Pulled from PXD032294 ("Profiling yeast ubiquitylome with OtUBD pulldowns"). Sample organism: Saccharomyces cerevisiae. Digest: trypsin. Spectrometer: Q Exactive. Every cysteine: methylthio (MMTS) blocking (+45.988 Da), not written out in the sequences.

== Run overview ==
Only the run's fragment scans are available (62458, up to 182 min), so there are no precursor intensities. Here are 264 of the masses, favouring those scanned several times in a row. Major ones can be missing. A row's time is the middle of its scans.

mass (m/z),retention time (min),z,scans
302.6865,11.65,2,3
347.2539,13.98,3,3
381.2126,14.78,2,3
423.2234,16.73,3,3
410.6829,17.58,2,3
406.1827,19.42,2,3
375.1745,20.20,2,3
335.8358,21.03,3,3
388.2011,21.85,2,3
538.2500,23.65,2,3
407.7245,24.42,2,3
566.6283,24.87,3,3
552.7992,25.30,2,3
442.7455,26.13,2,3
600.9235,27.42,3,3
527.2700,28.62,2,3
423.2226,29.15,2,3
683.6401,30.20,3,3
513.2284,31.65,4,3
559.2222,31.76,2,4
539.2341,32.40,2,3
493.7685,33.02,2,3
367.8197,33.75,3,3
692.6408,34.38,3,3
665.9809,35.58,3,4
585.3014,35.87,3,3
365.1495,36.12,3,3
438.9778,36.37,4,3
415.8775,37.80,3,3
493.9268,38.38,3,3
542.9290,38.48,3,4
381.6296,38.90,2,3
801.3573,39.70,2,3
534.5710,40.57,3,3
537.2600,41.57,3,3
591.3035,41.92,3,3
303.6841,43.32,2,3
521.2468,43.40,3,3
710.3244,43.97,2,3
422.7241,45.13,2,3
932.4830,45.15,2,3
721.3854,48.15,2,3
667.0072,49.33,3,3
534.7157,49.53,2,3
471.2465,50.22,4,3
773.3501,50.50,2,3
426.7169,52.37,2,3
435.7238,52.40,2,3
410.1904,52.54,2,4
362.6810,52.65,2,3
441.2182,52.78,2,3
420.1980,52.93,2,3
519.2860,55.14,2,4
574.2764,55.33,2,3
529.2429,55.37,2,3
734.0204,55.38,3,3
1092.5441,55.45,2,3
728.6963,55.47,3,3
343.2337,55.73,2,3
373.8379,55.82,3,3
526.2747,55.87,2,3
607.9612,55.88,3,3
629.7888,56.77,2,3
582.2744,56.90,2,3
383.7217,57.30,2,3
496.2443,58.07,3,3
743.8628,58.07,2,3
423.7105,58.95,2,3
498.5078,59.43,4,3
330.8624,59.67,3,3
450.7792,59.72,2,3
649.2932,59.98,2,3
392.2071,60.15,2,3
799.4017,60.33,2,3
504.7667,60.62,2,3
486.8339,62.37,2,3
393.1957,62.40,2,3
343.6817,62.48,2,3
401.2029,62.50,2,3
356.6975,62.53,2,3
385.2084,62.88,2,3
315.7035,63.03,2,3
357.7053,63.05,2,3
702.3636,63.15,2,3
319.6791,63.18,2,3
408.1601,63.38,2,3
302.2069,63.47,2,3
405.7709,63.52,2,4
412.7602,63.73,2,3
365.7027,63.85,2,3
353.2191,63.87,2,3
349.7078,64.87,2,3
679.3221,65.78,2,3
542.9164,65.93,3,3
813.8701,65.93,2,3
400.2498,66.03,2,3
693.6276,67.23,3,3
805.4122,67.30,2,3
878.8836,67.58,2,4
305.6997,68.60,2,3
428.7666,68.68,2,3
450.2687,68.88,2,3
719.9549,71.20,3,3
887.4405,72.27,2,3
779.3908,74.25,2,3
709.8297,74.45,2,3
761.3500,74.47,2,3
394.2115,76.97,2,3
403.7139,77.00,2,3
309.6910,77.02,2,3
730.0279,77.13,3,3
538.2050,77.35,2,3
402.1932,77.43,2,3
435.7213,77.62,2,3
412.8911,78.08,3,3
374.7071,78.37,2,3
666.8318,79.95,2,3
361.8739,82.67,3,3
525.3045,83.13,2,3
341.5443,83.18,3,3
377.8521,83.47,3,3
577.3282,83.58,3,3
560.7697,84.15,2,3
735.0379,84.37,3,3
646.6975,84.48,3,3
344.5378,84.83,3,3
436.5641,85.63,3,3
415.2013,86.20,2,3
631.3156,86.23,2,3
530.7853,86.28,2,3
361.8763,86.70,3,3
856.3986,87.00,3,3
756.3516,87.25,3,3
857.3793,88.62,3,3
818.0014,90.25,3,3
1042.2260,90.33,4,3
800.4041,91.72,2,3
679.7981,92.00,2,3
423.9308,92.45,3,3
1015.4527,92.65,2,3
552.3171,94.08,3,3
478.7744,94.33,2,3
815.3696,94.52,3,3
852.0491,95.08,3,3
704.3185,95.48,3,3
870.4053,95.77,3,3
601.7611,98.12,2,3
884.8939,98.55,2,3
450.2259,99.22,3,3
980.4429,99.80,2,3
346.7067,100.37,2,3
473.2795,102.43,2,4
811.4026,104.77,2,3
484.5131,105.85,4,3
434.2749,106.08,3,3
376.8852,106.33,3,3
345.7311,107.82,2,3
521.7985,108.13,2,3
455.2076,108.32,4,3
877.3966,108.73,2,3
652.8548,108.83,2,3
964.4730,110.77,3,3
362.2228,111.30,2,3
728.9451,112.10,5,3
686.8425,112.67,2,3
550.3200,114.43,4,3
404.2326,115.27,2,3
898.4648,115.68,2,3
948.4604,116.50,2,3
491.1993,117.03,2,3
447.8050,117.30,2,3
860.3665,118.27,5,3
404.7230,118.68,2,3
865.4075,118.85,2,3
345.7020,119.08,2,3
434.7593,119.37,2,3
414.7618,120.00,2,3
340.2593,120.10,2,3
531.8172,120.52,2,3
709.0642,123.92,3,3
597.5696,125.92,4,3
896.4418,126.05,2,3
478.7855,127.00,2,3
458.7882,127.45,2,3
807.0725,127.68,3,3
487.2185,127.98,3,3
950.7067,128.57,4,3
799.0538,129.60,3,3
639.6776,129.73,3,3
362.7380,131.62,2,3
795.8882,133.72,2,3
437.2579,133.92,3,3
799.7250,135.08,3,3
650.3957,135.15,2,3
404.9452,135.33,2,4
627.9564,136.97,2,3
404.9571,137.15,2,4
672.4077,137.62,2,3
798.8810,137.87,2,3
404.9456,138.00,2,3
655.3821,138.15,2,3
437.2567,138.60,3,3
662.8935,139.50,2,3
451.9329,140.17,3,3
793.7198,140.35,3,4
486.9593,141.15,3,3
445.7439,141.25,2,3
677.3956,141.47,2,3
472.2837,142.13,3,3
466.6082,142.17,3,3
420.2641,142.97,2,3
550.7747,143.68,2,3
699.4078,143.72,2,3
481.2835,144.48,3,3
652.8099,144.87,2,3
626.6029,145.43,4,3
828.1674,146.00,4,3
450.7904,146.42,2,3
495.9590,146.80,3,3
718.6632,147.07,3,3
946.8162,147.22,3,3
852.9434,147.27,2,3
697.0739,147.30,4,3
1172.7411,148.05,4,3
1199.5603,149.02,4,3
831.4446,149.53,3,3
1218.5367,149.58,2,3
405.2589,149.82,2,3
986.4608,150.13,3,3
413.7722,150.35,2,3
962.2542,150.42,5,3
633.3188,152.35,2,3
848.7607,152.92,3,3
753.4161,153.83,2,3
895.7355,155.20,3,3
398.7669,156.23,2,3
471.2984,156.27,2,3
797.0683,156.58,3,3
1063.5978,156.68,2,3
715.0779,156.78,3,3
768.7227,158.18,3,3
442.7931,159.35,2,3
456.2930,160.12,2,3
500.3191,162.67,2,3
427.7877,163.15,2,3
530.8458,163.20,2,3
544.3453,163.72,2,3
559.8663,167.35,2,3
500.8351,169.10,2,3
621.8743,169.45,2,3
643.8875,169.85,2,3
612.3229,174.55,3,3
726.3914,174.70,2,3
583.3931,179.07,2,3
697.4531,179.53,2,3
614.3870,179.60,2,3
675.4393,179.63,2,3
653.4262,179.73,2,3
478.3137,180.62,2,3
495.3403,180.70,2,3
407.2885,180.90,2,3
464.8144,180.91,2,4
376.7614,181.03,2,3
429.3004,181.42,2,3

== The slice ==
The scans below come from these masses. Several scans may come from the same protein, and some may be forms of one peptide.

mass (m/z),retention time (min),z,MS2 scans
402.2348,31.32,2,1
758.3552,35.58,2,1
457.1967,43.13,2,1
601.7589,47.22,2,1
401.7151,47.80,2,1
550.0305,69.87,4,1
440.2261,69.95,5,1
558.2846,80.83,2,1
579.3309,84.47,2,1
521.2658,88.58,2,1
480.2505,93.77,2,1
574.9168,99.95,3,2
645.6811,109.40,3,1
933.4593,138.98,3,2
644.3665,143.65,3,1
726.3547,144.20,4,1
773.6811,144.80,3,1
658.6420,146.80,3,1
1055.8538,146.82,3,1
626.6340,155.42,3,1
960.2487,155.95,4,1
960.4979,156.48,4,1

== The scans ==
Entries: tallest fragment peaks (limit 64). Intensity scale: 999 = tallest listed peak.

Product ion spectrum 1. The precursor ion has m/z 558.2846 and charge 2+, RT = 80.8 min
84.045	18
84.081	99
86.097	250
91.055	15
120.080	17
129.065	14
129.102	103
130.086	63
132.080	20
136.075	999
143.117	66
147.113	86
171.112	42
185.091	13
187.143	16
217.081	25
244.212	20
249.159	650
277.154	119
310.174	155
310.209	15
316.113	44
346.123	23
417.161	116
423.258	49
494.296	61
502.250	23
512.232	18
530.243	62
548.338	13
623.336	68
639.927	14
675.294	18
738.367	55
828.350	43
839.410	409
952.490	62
Shortlist:
* YLTDEALYK: confident, 99%
Protein: PH domain-containing protein YHR131C (YHR131C, P38835)
Fragment matches: {"immonium Y": 136.075, "a2": 249.159, "y7": 839.410, "immonium L/I": 86.097, "y2": 310.174, "b2": 277.154, "int. TDEA": 417.161, "y1-H2O": 129.102, "immonium K-NH3": 84.081, "y1": 147.113, "y5": 623.336, "y1-NH3": 130.086, "y8": 952.490, "y4": 494.296, "y6": 738.367, "y3": 423.258, "int. DEA": 316.113, "int. TD": 217.081, "int. TDE": 346.123, "b6-H2O": 675.294, "immonium E-H2O": 84.045}

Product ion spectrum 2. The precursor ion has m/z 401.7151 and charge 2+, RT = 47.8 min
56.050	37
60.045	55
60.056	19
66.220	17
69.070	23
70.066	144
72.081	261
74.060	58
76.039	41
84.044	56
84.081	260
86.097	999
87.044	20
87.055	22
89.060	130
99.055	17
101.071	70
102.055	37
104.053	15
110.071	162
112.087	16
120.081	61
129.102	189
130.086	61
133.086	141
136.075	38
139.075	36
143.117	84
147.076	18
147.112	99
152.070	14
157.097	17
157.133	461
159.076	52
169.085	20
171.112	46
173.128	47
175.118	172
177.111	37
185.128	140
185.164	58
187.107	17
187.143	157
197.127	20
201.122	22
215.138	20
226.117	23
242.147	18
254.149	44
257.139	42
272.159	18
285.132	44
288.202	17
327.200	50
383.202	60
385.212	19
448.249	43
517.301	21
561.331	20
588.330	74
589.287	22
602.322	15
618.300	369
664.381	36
Shortlist:
* AISMPQR: tentative, 50%
* something unlisted: tentative, 50%
Protein: PH domain-containing protein YHR131C (YHR131C, P38835), if the peptide is right
Fragment matches: {"immonium L/I": 86.097, "a2": 157.133, "y5": 618.300, "y1": 175.118, "immonium P": 70.066, "b2": 185.128, "immonium Q": 101.071, "y3-NH3": 383.202, "immonium Q-NH3": 84.044, "immonium S": 60.045, "int. IS-CO": 173.128, "b3-H2O": 254.149, "int. PQ": 226.117, "int. IS": 201.122, "b3": 272.159, "immonium R-NH3": 112.087, "immonium M": 104.053}

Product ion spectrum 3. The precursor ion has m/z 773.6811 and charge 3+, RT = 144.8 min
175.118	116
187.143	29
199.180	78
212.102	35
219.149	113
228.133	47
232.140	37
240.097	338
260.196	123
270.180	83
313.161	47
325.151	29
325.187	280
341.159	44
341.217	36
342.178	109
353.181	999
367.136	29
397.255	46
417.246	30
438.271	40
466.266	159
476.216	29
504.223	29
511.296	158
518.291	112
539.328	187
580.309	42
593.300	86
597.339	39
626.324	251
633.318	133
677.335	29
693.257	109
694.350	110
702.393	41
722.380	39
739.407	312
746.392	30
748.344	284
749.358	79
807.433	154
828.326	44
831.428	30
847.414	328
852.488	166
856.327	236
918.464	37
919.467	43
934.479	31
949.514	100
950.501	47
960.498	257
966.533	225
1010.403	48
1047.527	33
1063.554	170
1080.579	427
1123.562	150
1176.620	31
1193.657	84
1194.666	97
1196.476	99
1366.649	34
Shortlist:
* YHDNYYPGWYLVDDTLER: confident, 99%
Protein: Flavin adenine dinucleotide synthase (FAD1, P38913)
Fragment matches: {"y7": 847.414, "y6": 748.344, "y8": 960.498, "b6": 856.327, "y9": 1123.562, "y5": 633.318, "y1": 175.118, "y4": 518.291, "b5": 693.257, "b9": 1196.476, "b8": 1010.403, "a6": 828.326, "int. PGW": 341.159, "y11": 1366.649, "y3": 417.246, "int. HDN": 367.136, "int. YPGW": 504.223}

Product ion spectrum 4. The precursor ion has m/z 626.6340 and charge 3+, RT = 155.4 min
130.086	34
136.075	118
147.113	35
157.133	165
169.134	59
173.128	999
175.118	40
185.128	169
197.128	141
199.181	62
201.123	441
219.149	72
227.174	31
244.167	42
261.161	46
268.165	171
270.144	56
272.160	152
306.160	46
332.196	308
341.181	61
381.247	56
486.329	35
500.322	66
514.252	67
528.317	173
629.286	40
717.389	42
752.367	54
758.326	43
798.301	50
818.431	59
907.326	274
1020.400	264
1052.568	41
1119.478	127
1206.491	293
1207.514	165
Shortlist:
* SIALSSISVLCEDAHMR: confident, 99%
Protein: Synchronized import protein 1 (SYO1, Q07395)
Fragment matches: {"a2": 173.128, "b2": 201.123, "y10": 1206.491, "y7": 907.326, "y8": 1020.400, "int. IA": 185.128, "int. IA-CO": 157.133, "b3": 272.160, "y9": 1119.478, "y4": 514.252, "y2": 306.160, "y6": 758.326, "a3": 244.167, "y5": 629.286, "y1": 175.118}

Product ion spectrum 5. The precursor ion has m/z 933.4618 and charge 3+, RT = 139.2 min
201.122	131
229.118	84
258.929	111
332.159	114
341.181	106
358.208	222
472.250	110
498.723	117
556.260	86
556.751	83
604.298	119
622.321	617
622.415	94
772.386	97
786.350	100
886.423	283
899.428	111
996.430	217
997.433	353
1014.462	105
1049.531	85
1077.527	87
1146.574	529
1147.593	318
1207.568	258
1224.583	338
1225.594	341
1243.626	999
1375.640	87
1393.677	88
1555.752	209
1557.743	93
Shortlist:
* QDLYEHIDPLPAYPPSYDLVNPNK: fairly confident, 90%
Protein: PH domain-containing protein YHR131C (YHR131C, P38835)
Fragment matches: {"y11": 1243.626, "y11++": 622.321, "y10": 1146.574, "b8-NH3": 997.433, "b10 13C": 1225.594, "b10": 1224.583, "b10-NH3": 1207.568, "y3": 358.208, "b8-H2O": 996.430, "b13": 1555.752, "int. DL-CO": 201.122, "b8-H2O++": 498.723, "int. PAY": 332.159, "b7": 899.428, "y4": 472.250, "y3-NH3": 341.181, "b8": 1014.462, "b6": 786.350, "y14-NH3": 1557.743, "b12-NH3": 1375.640, "b9++": 556.260, "y9": 1049.531, "int. DL": 229.118}

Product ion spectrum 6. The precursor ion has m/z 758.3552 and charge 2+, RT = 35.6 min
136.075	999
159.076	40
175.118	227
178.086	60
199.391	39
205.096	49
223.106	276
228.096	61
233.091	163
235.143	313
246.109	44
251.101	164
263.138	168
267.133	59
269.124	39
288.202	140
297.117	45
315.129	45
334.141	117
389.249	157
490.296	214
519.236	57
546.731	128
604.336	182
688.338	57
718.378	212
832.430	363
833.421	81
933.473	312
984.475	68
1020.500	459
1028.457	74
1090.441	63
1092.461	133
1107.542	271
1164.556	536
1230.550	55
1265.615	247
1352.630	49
Shortlist:
* YSTGSSTNNNTTIR: confident, 99%
Protein: PH domain-containing protein YHR131C (YHR131C, P38835)
Fragment matches: {"immonium Y": 136.075, "y11": 1164.556, "y9": 1020.500, "y7": 832.430, "y8": 933.473, "a2": 223.106, "y10": 1107.542, "y12": 1265.615, "y1": 175.118, "y4": 490.296, "y6": 718.378, "y5": 604.336, "b2": 251.101, "b2-H2O": 233.091, "y3": 389.249, "y2": 288.202, "b3-H2O": 334.141, "int. STG-H2O": 228.096, "y13": 1352.630, "int. STG": 246.109, "int. TG": 159.076}

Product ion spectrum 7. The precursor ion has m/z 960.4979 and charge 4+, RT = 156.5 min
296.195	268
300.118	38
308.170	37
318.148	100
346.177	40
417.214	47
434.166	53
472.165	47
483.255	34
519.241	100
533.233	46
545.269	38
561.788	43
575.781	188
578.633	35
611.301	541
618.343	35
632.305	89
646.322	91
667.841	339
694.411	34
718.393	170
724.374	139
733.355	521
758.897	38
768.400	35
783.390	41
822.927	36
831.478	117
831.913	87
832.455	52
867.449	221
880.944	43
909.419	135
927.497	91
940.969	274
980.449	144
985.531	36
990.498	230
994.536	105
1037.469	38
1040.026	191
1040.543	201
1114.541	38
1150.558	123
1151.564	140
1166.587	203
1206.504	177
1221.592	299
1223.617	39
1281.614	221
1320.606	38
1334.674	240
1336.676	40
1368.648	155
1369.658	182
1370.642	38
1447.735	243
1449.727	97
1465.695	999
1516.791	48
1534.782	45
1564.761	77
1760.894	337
Shortlist:
* AHVYTHEAAGLAILSQAM[+15.9949]VVPVVPSN[+0.9840]GDYLTLEDIK: confident, 98%
Protein: Low specificity L-threonine aldolase (GLY1, P37303)
Fragment matches: {"y13": 1465.695, "b12++": 611.301, "y13++": 733.355, "b13++": 667.841, "y16": 1760.894, "b12": 1221.592, "b18++": 940.969, "int. VVP": 296.195, "b13": 1334.674, "b19++": 990.498, "y11": 1281.614, "b17++": 867.449, "y10": 1166.587, "b20++": 1040.026, "b11++": 575.781, "y12 13C": 1369.658, "y6": 718.393, "y12": 1368.648, "b9": 980.449, "b11 13C": 1151.564, "b14++": 724.374, "b8": 909.419, "b11": 1150.558, "y7": 831.478, "y8": 994.536, "b10++": 519.241, "int. AM[+15.9949]V": 318.148, "y11-H2O++": 632.305, "y14": 1564.761, "int. SQAM[+15.9949]": 434.166, "b15-H2O": 1516.791, "int. PSN[+0.9840]GD": 472.165, "int. AM[+15.9949]VV": 417.214, "b15": 1534.782, "y16++": 880.944, "y25-NH3++": 1336.676, "int. M[+15.9949]VV": 346.177, "b10": 1037.469, "b15-H2O++": 758.897, "int. PSN[+0.9840]": 300.118, "b3": 308.170, "b16-H2O++": 822.927, "b17+++": 578.633, "b14+++": 483.255}

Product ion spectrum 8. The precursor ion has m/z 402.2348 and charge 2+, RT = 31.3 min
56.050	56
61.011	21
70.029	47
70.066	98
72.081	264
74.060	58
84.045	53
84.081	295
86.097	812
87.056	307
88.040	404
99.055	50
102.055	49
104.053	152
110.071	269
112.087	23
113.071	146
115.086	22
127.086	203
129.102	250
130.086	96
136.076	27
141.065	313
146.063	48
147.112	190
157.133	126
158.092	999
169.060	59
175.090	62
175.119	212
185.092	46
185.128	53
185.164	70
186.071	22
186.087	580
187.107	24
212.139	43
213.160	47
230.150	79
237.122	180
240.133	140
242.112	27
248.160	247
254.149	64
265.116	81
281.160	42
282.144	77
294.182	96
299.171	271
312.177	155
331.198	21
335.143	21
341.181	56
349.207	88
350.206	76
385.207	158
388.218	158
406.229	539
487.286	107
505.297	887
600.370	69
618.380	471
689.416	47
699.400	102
Shortlist:
* NAIVGTTK: confident, 99%
Protein: PH domain-containing protein YHR131C (YHR131C, P38835)
Fragment matches: {"a2": 158.092, "y5": 505.297, "immonium L/I": 86.097, "b2": 186.087, "y4": 406.229, "y6": 618.380, "a1": 87.056, "immonium K-NH3": 84.081, "b3": 299.171, "immonium V": 72.081, "y1-H2O": 129.102, "y2": 248.160, "y1": 147.112, "y4-H2O": 388.218, "int. AI-CO": 157.133, "y5-H2O": 487.286, "y1-NH3": 130.086, "y3": 349.207, "y2-H2O": 230.150, "b3-NH3": 282.144, "int. IV-CO": 185.164, "y6-H2O": 600.370, "b2-NH3": 169.060, "immonium T": 74.060, "int. AI": 185.128, "y7": 689.416, "int. IV": 213.160, "b3-H2O": 281.160, "y3-H2O": 331.198}

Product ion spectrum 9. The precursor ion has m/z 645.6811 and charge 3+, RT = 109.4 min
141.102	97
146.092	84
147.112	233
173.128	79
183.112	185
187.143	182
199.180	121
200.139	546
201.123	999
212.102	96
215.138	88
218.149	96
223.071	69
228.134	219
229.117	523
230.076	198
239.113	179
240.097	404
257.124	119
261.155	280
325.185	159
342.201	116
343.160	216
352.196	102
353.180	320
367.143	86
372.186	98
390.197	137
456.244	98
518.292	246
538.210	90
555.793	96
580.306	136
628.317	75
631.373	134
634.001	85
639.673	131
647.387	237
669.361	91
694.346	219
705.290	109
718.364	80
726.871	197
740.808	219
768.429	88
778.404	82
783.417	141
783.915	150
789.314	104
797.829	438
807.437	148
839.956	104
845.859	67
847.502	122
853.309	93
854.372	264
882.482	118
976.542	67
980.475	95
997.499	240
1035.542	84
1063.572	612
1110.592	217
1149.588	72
Shortlist: none found

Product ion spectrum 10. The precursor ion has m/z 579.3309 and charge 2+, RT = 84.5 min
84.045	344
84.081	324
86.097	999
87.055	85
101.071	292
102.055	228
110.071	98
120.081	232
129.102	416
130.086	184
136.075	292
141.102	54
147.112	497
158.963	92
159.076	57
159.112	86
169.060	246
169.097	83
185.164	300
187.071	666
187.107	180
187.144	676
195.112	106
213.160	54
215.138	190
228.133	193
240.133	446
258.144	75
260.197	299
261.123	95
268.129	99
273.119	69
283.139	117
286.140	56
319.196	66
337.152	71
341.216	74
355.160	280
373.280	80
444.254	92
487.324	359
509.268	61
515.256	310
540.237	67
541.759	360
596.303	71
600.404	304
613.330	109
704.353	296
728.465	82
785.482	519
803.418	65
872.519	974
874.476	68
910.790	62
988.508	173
Shortlist:
* EGVSGQINIIK: confident, 99%
Protein: PH domain-containing protein YHR131C (YHR131C, P38835)
Fragment matches: {"immonium L/I": 86.097, "y8": 872.519, "b2": 187.071, "y7": 785.482, "y1": 147.112, "y1-H2O": 129.102, "y4": 487.324, "immonium E-H2O": 84.045, "immonium K-NH3": 84.081, "y5": 600.404, "y2": 260.197, "immonium Q": 101.071, "b4-H2O": 355.160, "b2-H2O": 169.060, "a1": 102.055, "int. IN": 228.133, "y1-NH3": 130.086, "int. VS": 187.107, "b3-H2O": 268.129, "int. VS-CO": 159.112, "immonium N": 87.055, "int. VS-H2O": 169.097, "y6": 728.465, "y3": 373.280, "a3": 258.144, "int. INI": 341.216, "int. SGQ": 273.119, "b6-H2O": 540.237, "a2": 159.076, "b3": 286.140}

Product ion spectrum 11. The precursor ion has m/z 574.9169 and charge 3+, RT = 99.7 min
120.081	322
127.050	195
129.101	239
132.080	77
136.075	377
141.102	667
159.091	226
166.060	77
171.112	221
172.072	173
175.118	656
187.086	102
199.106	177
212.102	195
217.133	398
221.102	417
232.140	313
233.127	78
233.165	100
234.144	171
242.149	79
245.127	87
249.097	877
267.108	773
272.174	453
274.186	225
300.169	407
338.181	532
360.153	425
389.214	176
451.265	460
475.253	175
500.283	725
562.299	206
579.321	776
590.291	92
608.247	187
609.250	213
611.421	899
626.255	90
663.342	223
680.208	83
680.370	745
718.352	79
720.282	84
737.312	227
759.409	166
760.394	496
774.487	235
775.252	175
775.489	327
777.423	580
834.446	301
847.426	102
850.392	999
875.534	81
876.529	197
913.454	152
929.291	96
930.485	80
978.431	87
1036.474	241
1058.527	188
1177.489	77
Shortlist:
* EHPFDCNGPTQIYR: confident, 99%
Protein: Low specificity L-threonine aldolase (GLY1, P37303)
Fragment matches: {"b2-H2O": 249.097, "y4": 579.321, "b2": 267.108, "y5": 680.370, "y1": 175.118, "y6": 777.423, "y2": 338.181, "y6-NH3": 760.394, "y3": 451.265, "int. PFD": 360.153, "int. PF-CO": 217.133, "immonium Y": 136.075, "immonium F": 120.081, "y7": 834.446, "y5-NH3": 663.342, "int. PT-CO": 171.112, "y4-NH3": 562.299, "b5-H2O": 608.247, "int. PT": 199.106, "y6++": 389.214, "b6": 775.252, "int. NG": 172.072, "y6-H2O": 759.409, "b8-NH3": 929.291, "b5": 626.255, "int. PF": 245.127, "int. QI": 242.149}

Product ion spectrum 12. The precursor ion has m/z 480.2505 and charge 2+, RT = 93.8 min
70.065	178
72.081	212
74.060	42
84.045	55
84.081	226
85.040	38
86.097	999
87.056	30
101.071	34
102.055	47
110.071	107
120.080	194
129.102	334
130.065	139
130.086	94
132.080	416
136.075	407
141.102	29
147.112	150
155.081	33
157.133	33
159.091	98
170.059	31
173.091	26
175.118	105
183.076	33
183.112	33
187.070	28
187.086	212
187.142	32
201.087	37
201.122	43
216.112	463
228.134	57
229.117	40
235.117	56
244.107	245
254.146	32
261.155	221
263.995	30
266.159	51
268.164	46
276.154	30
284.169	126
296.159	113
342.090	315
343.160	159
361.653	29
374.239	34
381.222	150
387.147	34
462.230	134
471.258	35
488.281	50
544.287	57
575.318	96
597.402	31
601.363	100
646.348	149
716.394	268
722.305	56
Shortlist:
* GWDLNINK: confident, 99%
Protein: Casein kinase I homolog 1 (YCK1, P23291)
Fragment matches: {"immonium L/I": 86.097, "a2": 216.112, "y1-H2O": 129.102, "y6": 716.394, "b2": 244.107, "immonium K-NH3": 84.081, "y2": 261.155, "int. DLN": 343.160, "y1": 147.112, "y5": 601.363, "immonium W": 159.091, "y1-NH3": 130.086, "y4": 488.281, "y4-NH3": 471.258, "y3": 374.239, "immonium N": 87.056}

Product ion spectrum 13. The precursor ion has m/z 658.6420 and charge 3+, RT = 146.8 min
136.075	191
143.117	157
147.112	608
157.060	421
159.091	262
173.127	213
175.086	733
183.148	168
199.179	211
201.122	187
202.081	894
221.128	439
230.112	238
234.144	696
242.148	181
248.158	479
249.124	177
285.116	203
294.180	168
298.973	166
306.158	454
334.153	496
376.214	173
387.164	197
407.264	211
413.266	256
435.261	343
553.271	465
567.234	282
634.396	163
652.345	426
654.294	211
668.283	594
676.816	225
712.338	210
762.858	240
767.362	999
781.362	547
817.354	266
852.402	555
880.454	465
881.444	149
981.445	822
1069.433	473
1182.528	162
Shortlist:
* SNTFTAGLLDHYCTGLSK: confident, 99%
Protein: PH domain-containing protein YHR131C (YHR131C, P38835)
Fragment matches: {"b2": 202.081, "y2": 234.144, "y1": 147.112, "y9": 1069.433, "y7": 817.354, "y14++": 762.858, "int. TAG": 230.112, "y12++": 676.816, "y6": 654.294, "y13++": 712.338, "b3-H2O": 285.116, "immonium Y": 136.075, "int. AGL": 242.148, "y10": 1182.528}

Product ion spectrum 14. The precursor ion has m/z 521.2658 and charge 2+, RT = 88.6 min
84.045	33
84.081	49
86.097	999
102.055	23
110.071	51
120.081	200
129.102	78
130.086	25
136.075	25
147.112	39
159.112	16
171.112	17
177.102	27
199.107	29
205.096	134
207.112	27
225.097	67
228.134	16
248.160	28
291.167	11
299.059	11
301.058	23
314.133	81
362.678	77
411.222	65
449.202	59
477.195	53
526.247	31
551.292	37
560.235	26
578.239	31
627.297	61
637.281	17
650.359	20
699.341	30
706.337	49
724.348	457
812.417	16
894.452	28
Shortlist:
* FGIPTDYTK: confident, 99%
Protein: PH domain-containing protein YHR131C (YHR131C, P38835)
Fragment matches: {"immonium L/I": 86.097, "y6": 724.348, "immonium F": 120.081, "b2": 205.096, "int. PTD": 314.133, "y1-H2O": 129.102, "y6++": 362.678, "y3": 411.222, "y5": 627.297, "int. PTDY": 477.195, "immonium K-NH3": 84.081, "y6-H2O": 706.337, "y1": 147.112, "y4": 526.247, "int. PTDYT": 578.239, "int. PT": 199.107, "y2": 248.160, "y8": 894.452, "a2": 177.102, "immonium Y": 136.075, "y1-NH3": 130.086, "int. GI": 171.112}

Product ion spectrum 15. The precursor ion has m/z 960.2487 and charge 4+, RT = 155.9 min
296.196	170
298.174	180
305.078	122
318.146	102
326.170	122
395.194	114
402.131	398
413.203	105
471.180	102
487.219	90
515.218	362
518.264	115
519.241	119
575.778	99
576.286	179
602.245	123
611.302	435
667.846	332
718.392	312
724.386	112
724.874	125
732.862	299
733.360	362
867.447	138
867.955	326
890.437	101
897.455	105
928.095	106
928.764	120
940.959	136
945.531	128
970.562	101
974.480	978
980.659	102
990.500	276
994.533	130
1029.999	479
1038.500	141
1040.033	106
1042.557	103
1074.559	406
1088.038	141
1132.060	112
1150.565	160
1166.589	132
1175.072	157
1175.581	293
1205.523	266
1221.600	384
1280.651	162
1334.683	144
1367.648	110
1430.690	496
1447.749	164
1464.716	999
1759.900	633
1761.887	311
Compared with scan 7, the neutral mass is about 1.00 Da lighter. Shared peaks include scan 7's b14++, b17++, b18++, b19++, b20++, y6, y8 and y10. Moved by the same mass, divided by the ion's charge: scan 7's y12 to 1367.648, y13 to 1464.716, y13++ to 732.862, y16 to 1759.900.
Shortlist:
* AHVYTHEAAGLAILSQAM[+15.9949]VVPVVPSNGDYLTLEDIK: fairly confident, 90%
Protein: Low specificity L-threonine aldolase (GLY1, P37303)
Fragment matches: {"y13": 1464.716, "y16": 1759.900, "b12++": 611.302, "b31+++": 1074.559, "b12": 1221.600, "y13++ 13C": 733.360, "b13++": 667.846, "y6": 718.392, "y13++": 732.862, "b19++": 990.500, "int. VVP": 296.196, "b14": 1447.749, "y11": 1280.651, "b11": 1150.565, "b13": 1334.683, "b17++": 867.447, "b18++": 940.959, "y10": 1166.589, "y8": 994.533, "b10++": 519.241, "b14++": 724.386, "y12": 1367.648, "b20++": 1040.033, "int. PSNGD": 471.180, "int. AM[+15.9949]V": 318.146, "b11++": 575.778}

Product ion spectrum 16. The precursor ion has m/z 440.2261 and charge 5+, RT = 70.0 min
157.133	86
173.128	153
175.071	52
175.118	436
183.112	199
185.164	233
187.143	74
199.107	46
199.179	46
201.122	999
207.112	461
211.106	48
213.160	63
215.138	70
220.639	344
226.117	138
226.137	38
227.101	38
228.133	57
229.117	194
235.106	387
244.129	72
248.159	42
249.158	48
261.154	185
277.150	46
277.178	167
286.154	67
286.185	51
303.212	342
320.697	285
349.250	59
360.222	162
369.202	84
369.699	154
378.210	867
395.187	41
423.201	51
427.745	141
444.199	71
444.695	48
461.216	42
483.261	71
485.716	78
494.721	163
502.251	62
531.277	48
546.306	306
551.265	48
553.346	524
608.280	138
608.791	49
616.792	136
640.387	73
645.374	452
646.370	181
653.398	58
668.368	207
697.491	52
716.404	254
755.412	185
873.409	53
Shortlist:
* DLDKYDHTINQVDSLHKR: confident, 99%
Protein: Protein SSO1 (SSO1, P32867)
Fragment matches: {"a2": 201.122, "y6++": 378.210, "y1": 175.118, "y3++": 220.639, "y2": 303.212, "y5++": 320.697, "b2": 229.117, "y6": 755.412, "y4++": 277.178, "b8++": 494.721, "y6-NH3++": 369.699, "y7++": 427.745, "b10++": 608.280, "y6-H2O++": 369.202, "b8-H2O++": 485.716, "int. TI-CO": 187.143, "y5": 640.387, "int. DK": 244.129, "y12+++": 483.261, "b7++": 444.199, "int. TI": 215.138, "int. IN": 228.133, "y2-NH3": 286.185, "b2-H2O": 211.106, "b9++": 551.265}

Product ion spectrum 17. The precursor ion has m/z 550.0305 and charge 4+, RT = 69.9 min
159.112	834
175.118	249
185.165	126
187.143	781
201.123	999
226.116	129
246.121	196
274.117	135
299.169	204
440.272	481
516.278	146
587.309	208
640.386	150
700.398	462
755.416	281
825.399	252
The same neutral mass as scan 16, at another charge and at about the same time. Recurring here: scan 16's y1, y5 and y6.
Shortlist:
* DLDKYDHTINQVDSLHKR: tentative, 60%
* something unlisted: tentative, 40%
Protein: Protein SSO1 (SSO1, P32867), if the peptide is right
Fragment matches: {"a2": 201.123, "y3": 440.272, "y6": 755.416, "y1": 175.118, "y5": 640.386}

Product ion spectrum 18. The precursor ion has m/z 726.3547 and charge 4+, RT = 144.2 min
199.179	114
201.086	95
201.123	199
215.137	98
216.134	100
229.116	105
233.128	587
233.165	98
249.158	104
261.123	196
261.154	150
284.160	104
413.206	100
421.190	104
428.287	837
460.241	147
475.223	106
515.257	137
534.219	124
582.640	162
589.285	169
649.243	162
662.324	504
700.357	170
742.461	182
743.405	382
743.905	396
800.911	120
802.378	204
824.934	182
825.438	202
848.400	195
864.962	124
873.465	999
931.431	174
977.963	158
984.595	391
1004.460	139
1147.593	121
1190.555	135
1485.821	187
Shortlist:
* ASSTLSCFSNIPYGTDDIK[+114.0317]WKPAIK: doubtful, 35%
* something unlisted: leaning, 65%
Protein: PH domain-containing protein YHR131C (YHR131C, P38835), if the peptide is right
Fragment matches: {"y14++": 873.465, "y4": 428.287, "int. PY-CO": 233.128, "y12++ 13C": 743.905, "y7": 984.595, "y12++": 743.405, "y13++ 13C": 825.438, "int. LS": 201.123, "int. PY": 261.123, "y12": 1485.821, "y6": 742.461, "y13++": 824.934, "y14+++": 582.640, "b5": 460.241, "y14-NH3++": 864.962, "int. PYGTD": 534.219, "int. TL": 215.137}

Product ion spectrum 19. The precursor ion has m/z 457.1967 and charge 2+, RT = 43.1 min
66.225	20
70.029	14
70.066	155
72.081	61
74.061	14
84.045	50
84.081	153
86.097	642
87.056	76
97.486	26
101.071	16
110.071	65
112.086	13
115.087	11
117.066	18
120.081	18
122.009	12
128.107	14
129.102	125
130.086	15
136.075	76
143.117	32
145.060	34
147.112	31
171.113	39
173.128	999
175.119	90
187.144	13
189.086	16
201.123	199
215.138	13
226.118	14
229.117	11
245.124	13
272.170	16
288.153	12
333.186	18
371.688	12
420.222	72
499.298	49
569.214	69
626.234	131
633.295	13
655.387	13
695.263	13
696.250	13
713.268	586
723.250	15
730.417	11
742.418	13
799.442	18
Shortlist:
* SLSGCSASR: confident, 99%
Protein: PH domain-containing protein YHR131C (YHR131C, P38835)
Fragment matches: {"a2": 173.128, "immonium L/I": 86.097, "y7": 713.268, "b2": 201.123, "y6": 626.234, "y1": 175.119, "y4": 420.222, "y5": 569.214, "int. SG": 145.060, "int. SG-CO": 117.066, "y3": 333.186, "y2-NH3": 245.124, "y7-H2O": 695.263, "immonium R-NH3": 112.086, "b3": 288.153}

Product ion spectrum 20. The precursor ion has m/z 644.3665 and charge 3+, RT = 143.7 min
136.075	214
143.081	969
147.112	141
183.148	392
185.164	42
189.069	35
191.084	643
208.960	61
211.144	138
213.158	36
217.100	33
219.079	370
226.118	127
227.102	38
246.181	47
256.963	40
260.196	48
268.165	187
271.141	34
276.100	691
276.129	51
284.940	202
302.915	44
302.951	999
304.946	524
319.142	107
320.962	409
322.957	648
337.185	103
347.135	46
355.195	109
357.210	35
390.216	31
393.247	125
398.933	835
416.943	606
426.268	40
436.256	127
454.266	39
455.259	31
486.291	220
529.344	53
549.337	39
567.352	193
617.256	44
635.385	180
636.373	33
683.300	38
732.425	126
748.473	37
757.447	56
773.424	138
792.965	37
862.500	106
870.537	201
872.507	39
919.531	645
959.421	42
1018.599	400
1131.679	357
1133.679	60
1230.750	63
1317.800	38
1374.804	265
Shortlist:
* SMGAPIGSVLVGNLK[+114.0429]FVK: fairly confident, 90%
Protein: Low specificity L-threonine aldolase (GLY1, P37303)
Fragment matches: {"b3": 276.100, "y7": 919.531, "a2": 191.084, "y8": 1018.599, "b2": 219.079, "y9": 1131.679, "y12": 1374.804, "int. PIG": 268.165, "y4": 635.385, "y1": 147.112, "int. GAP": 226.118, "y3": 393.247, "int. PIGS": 355.195, "a4": 319.142, "y6": 862.500, "y10": 1230.750, "y2": 246.181, "b4": 347.135, "int. PIGSV": 454.266, "y14++": 792.965, "y5": 748.473, "int. IGSV": 357.210, "int. VGN": 271.141}

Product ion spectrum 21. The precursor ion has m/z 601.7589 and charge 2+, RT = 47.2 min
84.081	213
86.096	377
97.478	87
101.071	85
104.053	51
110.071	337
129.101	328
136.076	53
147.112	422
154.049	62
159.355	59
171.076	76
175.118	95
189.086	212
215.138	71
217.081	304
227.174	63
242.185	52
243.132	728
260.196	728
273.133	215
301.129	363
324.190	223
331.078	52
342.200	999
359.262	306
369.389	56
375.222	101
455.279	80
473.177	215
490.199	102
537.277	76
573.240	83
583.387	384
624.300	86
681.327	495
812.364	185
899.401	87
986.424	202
Shortlist:
* SESSMGSFSQR: confident, 99%
Protein: PH domain-containing protein YHR131C (YHR131C, P38835)
Fragment matches: {"y6": 681.327, "b2": 217.081, "a2": 189.086, "y9": 986.424, "y7": 812.364, "y1": 175.118, "y8": 899.401, "y5": 624.300, "immonium Q": 101.071, "y4": 537.277, "immonium M": 104.053}

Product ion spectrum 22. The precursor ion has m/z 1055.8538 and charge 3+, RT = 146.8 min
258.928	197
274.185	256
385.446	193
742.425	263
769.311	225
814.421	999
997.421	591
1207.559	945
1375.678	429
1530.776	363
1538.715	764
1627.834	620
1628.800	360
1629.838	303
Shortlist:
* [-17.0265]-QDLYEHIDPLPAYPPSYDLVNPNKEVR: fairly confident, 90%
Protein: PH domain-containing protein YHR131C (YHR131C, P38835)
Fragment matches: {"y14++": 814.421, "b10": 1207.559, "b13": 1538.715, "y14": 1627.834, "b8": 997.421, "y13": 1530.776, "y6": 742.425, "y2": 274.185, "b6": 769.311}

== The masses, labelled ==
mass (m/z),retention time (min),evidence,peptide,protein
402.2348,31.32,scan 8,NAIVGTTK,YHR131C
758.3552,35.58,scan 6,YSTGSSTNNNTTIR,YHR131C
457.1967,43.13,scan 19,SLSGCSASR,YHR131C
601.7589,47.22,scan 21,SESSMGSFSQR,YHR131C
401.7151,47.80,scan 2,AISMPQR (only a guess),"YHR131C, if the peptide is right"
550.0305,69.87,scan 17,DLDKYDHTINQVDSLHKR (uncertain),"SSO1, if the peptide is right"
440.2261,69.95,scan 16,DLDKYDHTINQVDSLHKR,SSO1
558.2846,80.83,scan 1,YLTDEALYK,YHR131C
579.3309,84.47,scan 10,EGVSGQINIIK,YHR131C
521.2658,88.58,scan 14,FGIPTDYTK,YHR131C
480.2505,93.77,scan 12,GWDLNINK,YCK1
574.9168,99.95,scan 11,EHPFDCNGPTQIYR,GLY1
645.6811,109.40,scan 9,not assigned,-
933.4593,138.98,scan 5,QDLYEHIDPLPAYPPSYDLVNPNK,YHR131C
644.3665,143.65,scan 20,SMGAPIGSVLVGNLK[+114.0429]FVK,GLY1
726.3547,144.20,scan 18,ASSTLSCFSNIPYGTDDIK[+114.0317]WKPAIK (only a guess),"YHR131C, if the peptide is right"
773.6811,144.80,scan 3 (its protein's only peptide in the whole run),YHDNYYPGWYLVDDTLER,FAD1 (rests on one peptide)
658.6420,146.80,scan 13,SNTFTAGLLDHYCTGLSK,YHR131C
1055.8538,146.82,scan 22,[-17.0265]-QDLYEHIDPLPAYPPSYDLVNPNKEVR,YHR131C
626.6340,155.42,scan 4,SIALSSISVLCEDAHMR,SYO1
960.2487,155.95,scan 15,AHVYTHEAAGLAILSQAM[+15.9949]VVPVVPSNGDYLTLEDIK,GLY1
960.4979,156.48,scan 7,AHVYTHEAAGLAILSQAM[+15.9949]VVPVVPSN[+0.9840]GDYLTLEDIK,GLY1

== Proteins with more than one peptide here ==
- Scans 1, 5, 6, 8, 10, 13, 14, 19, 21 and 22: 10 peptides of PH domain-containing protein YHR131C (YHR131C, P38835). These scans cover residues 55-65, 81-107, 243-251, 260-268, 340-350, 364-377, 380-397, 423-431 and 788-795 of its 850 residues. Scans 2 and 18 may belong here too.
- Scans 7, 11, 15 and 20: 3 peptides of Low specificity L-threonine aldolase (GLY1, P37303). These scans cover residues 96-131, 214-231 and 353-366 of its 387 residues.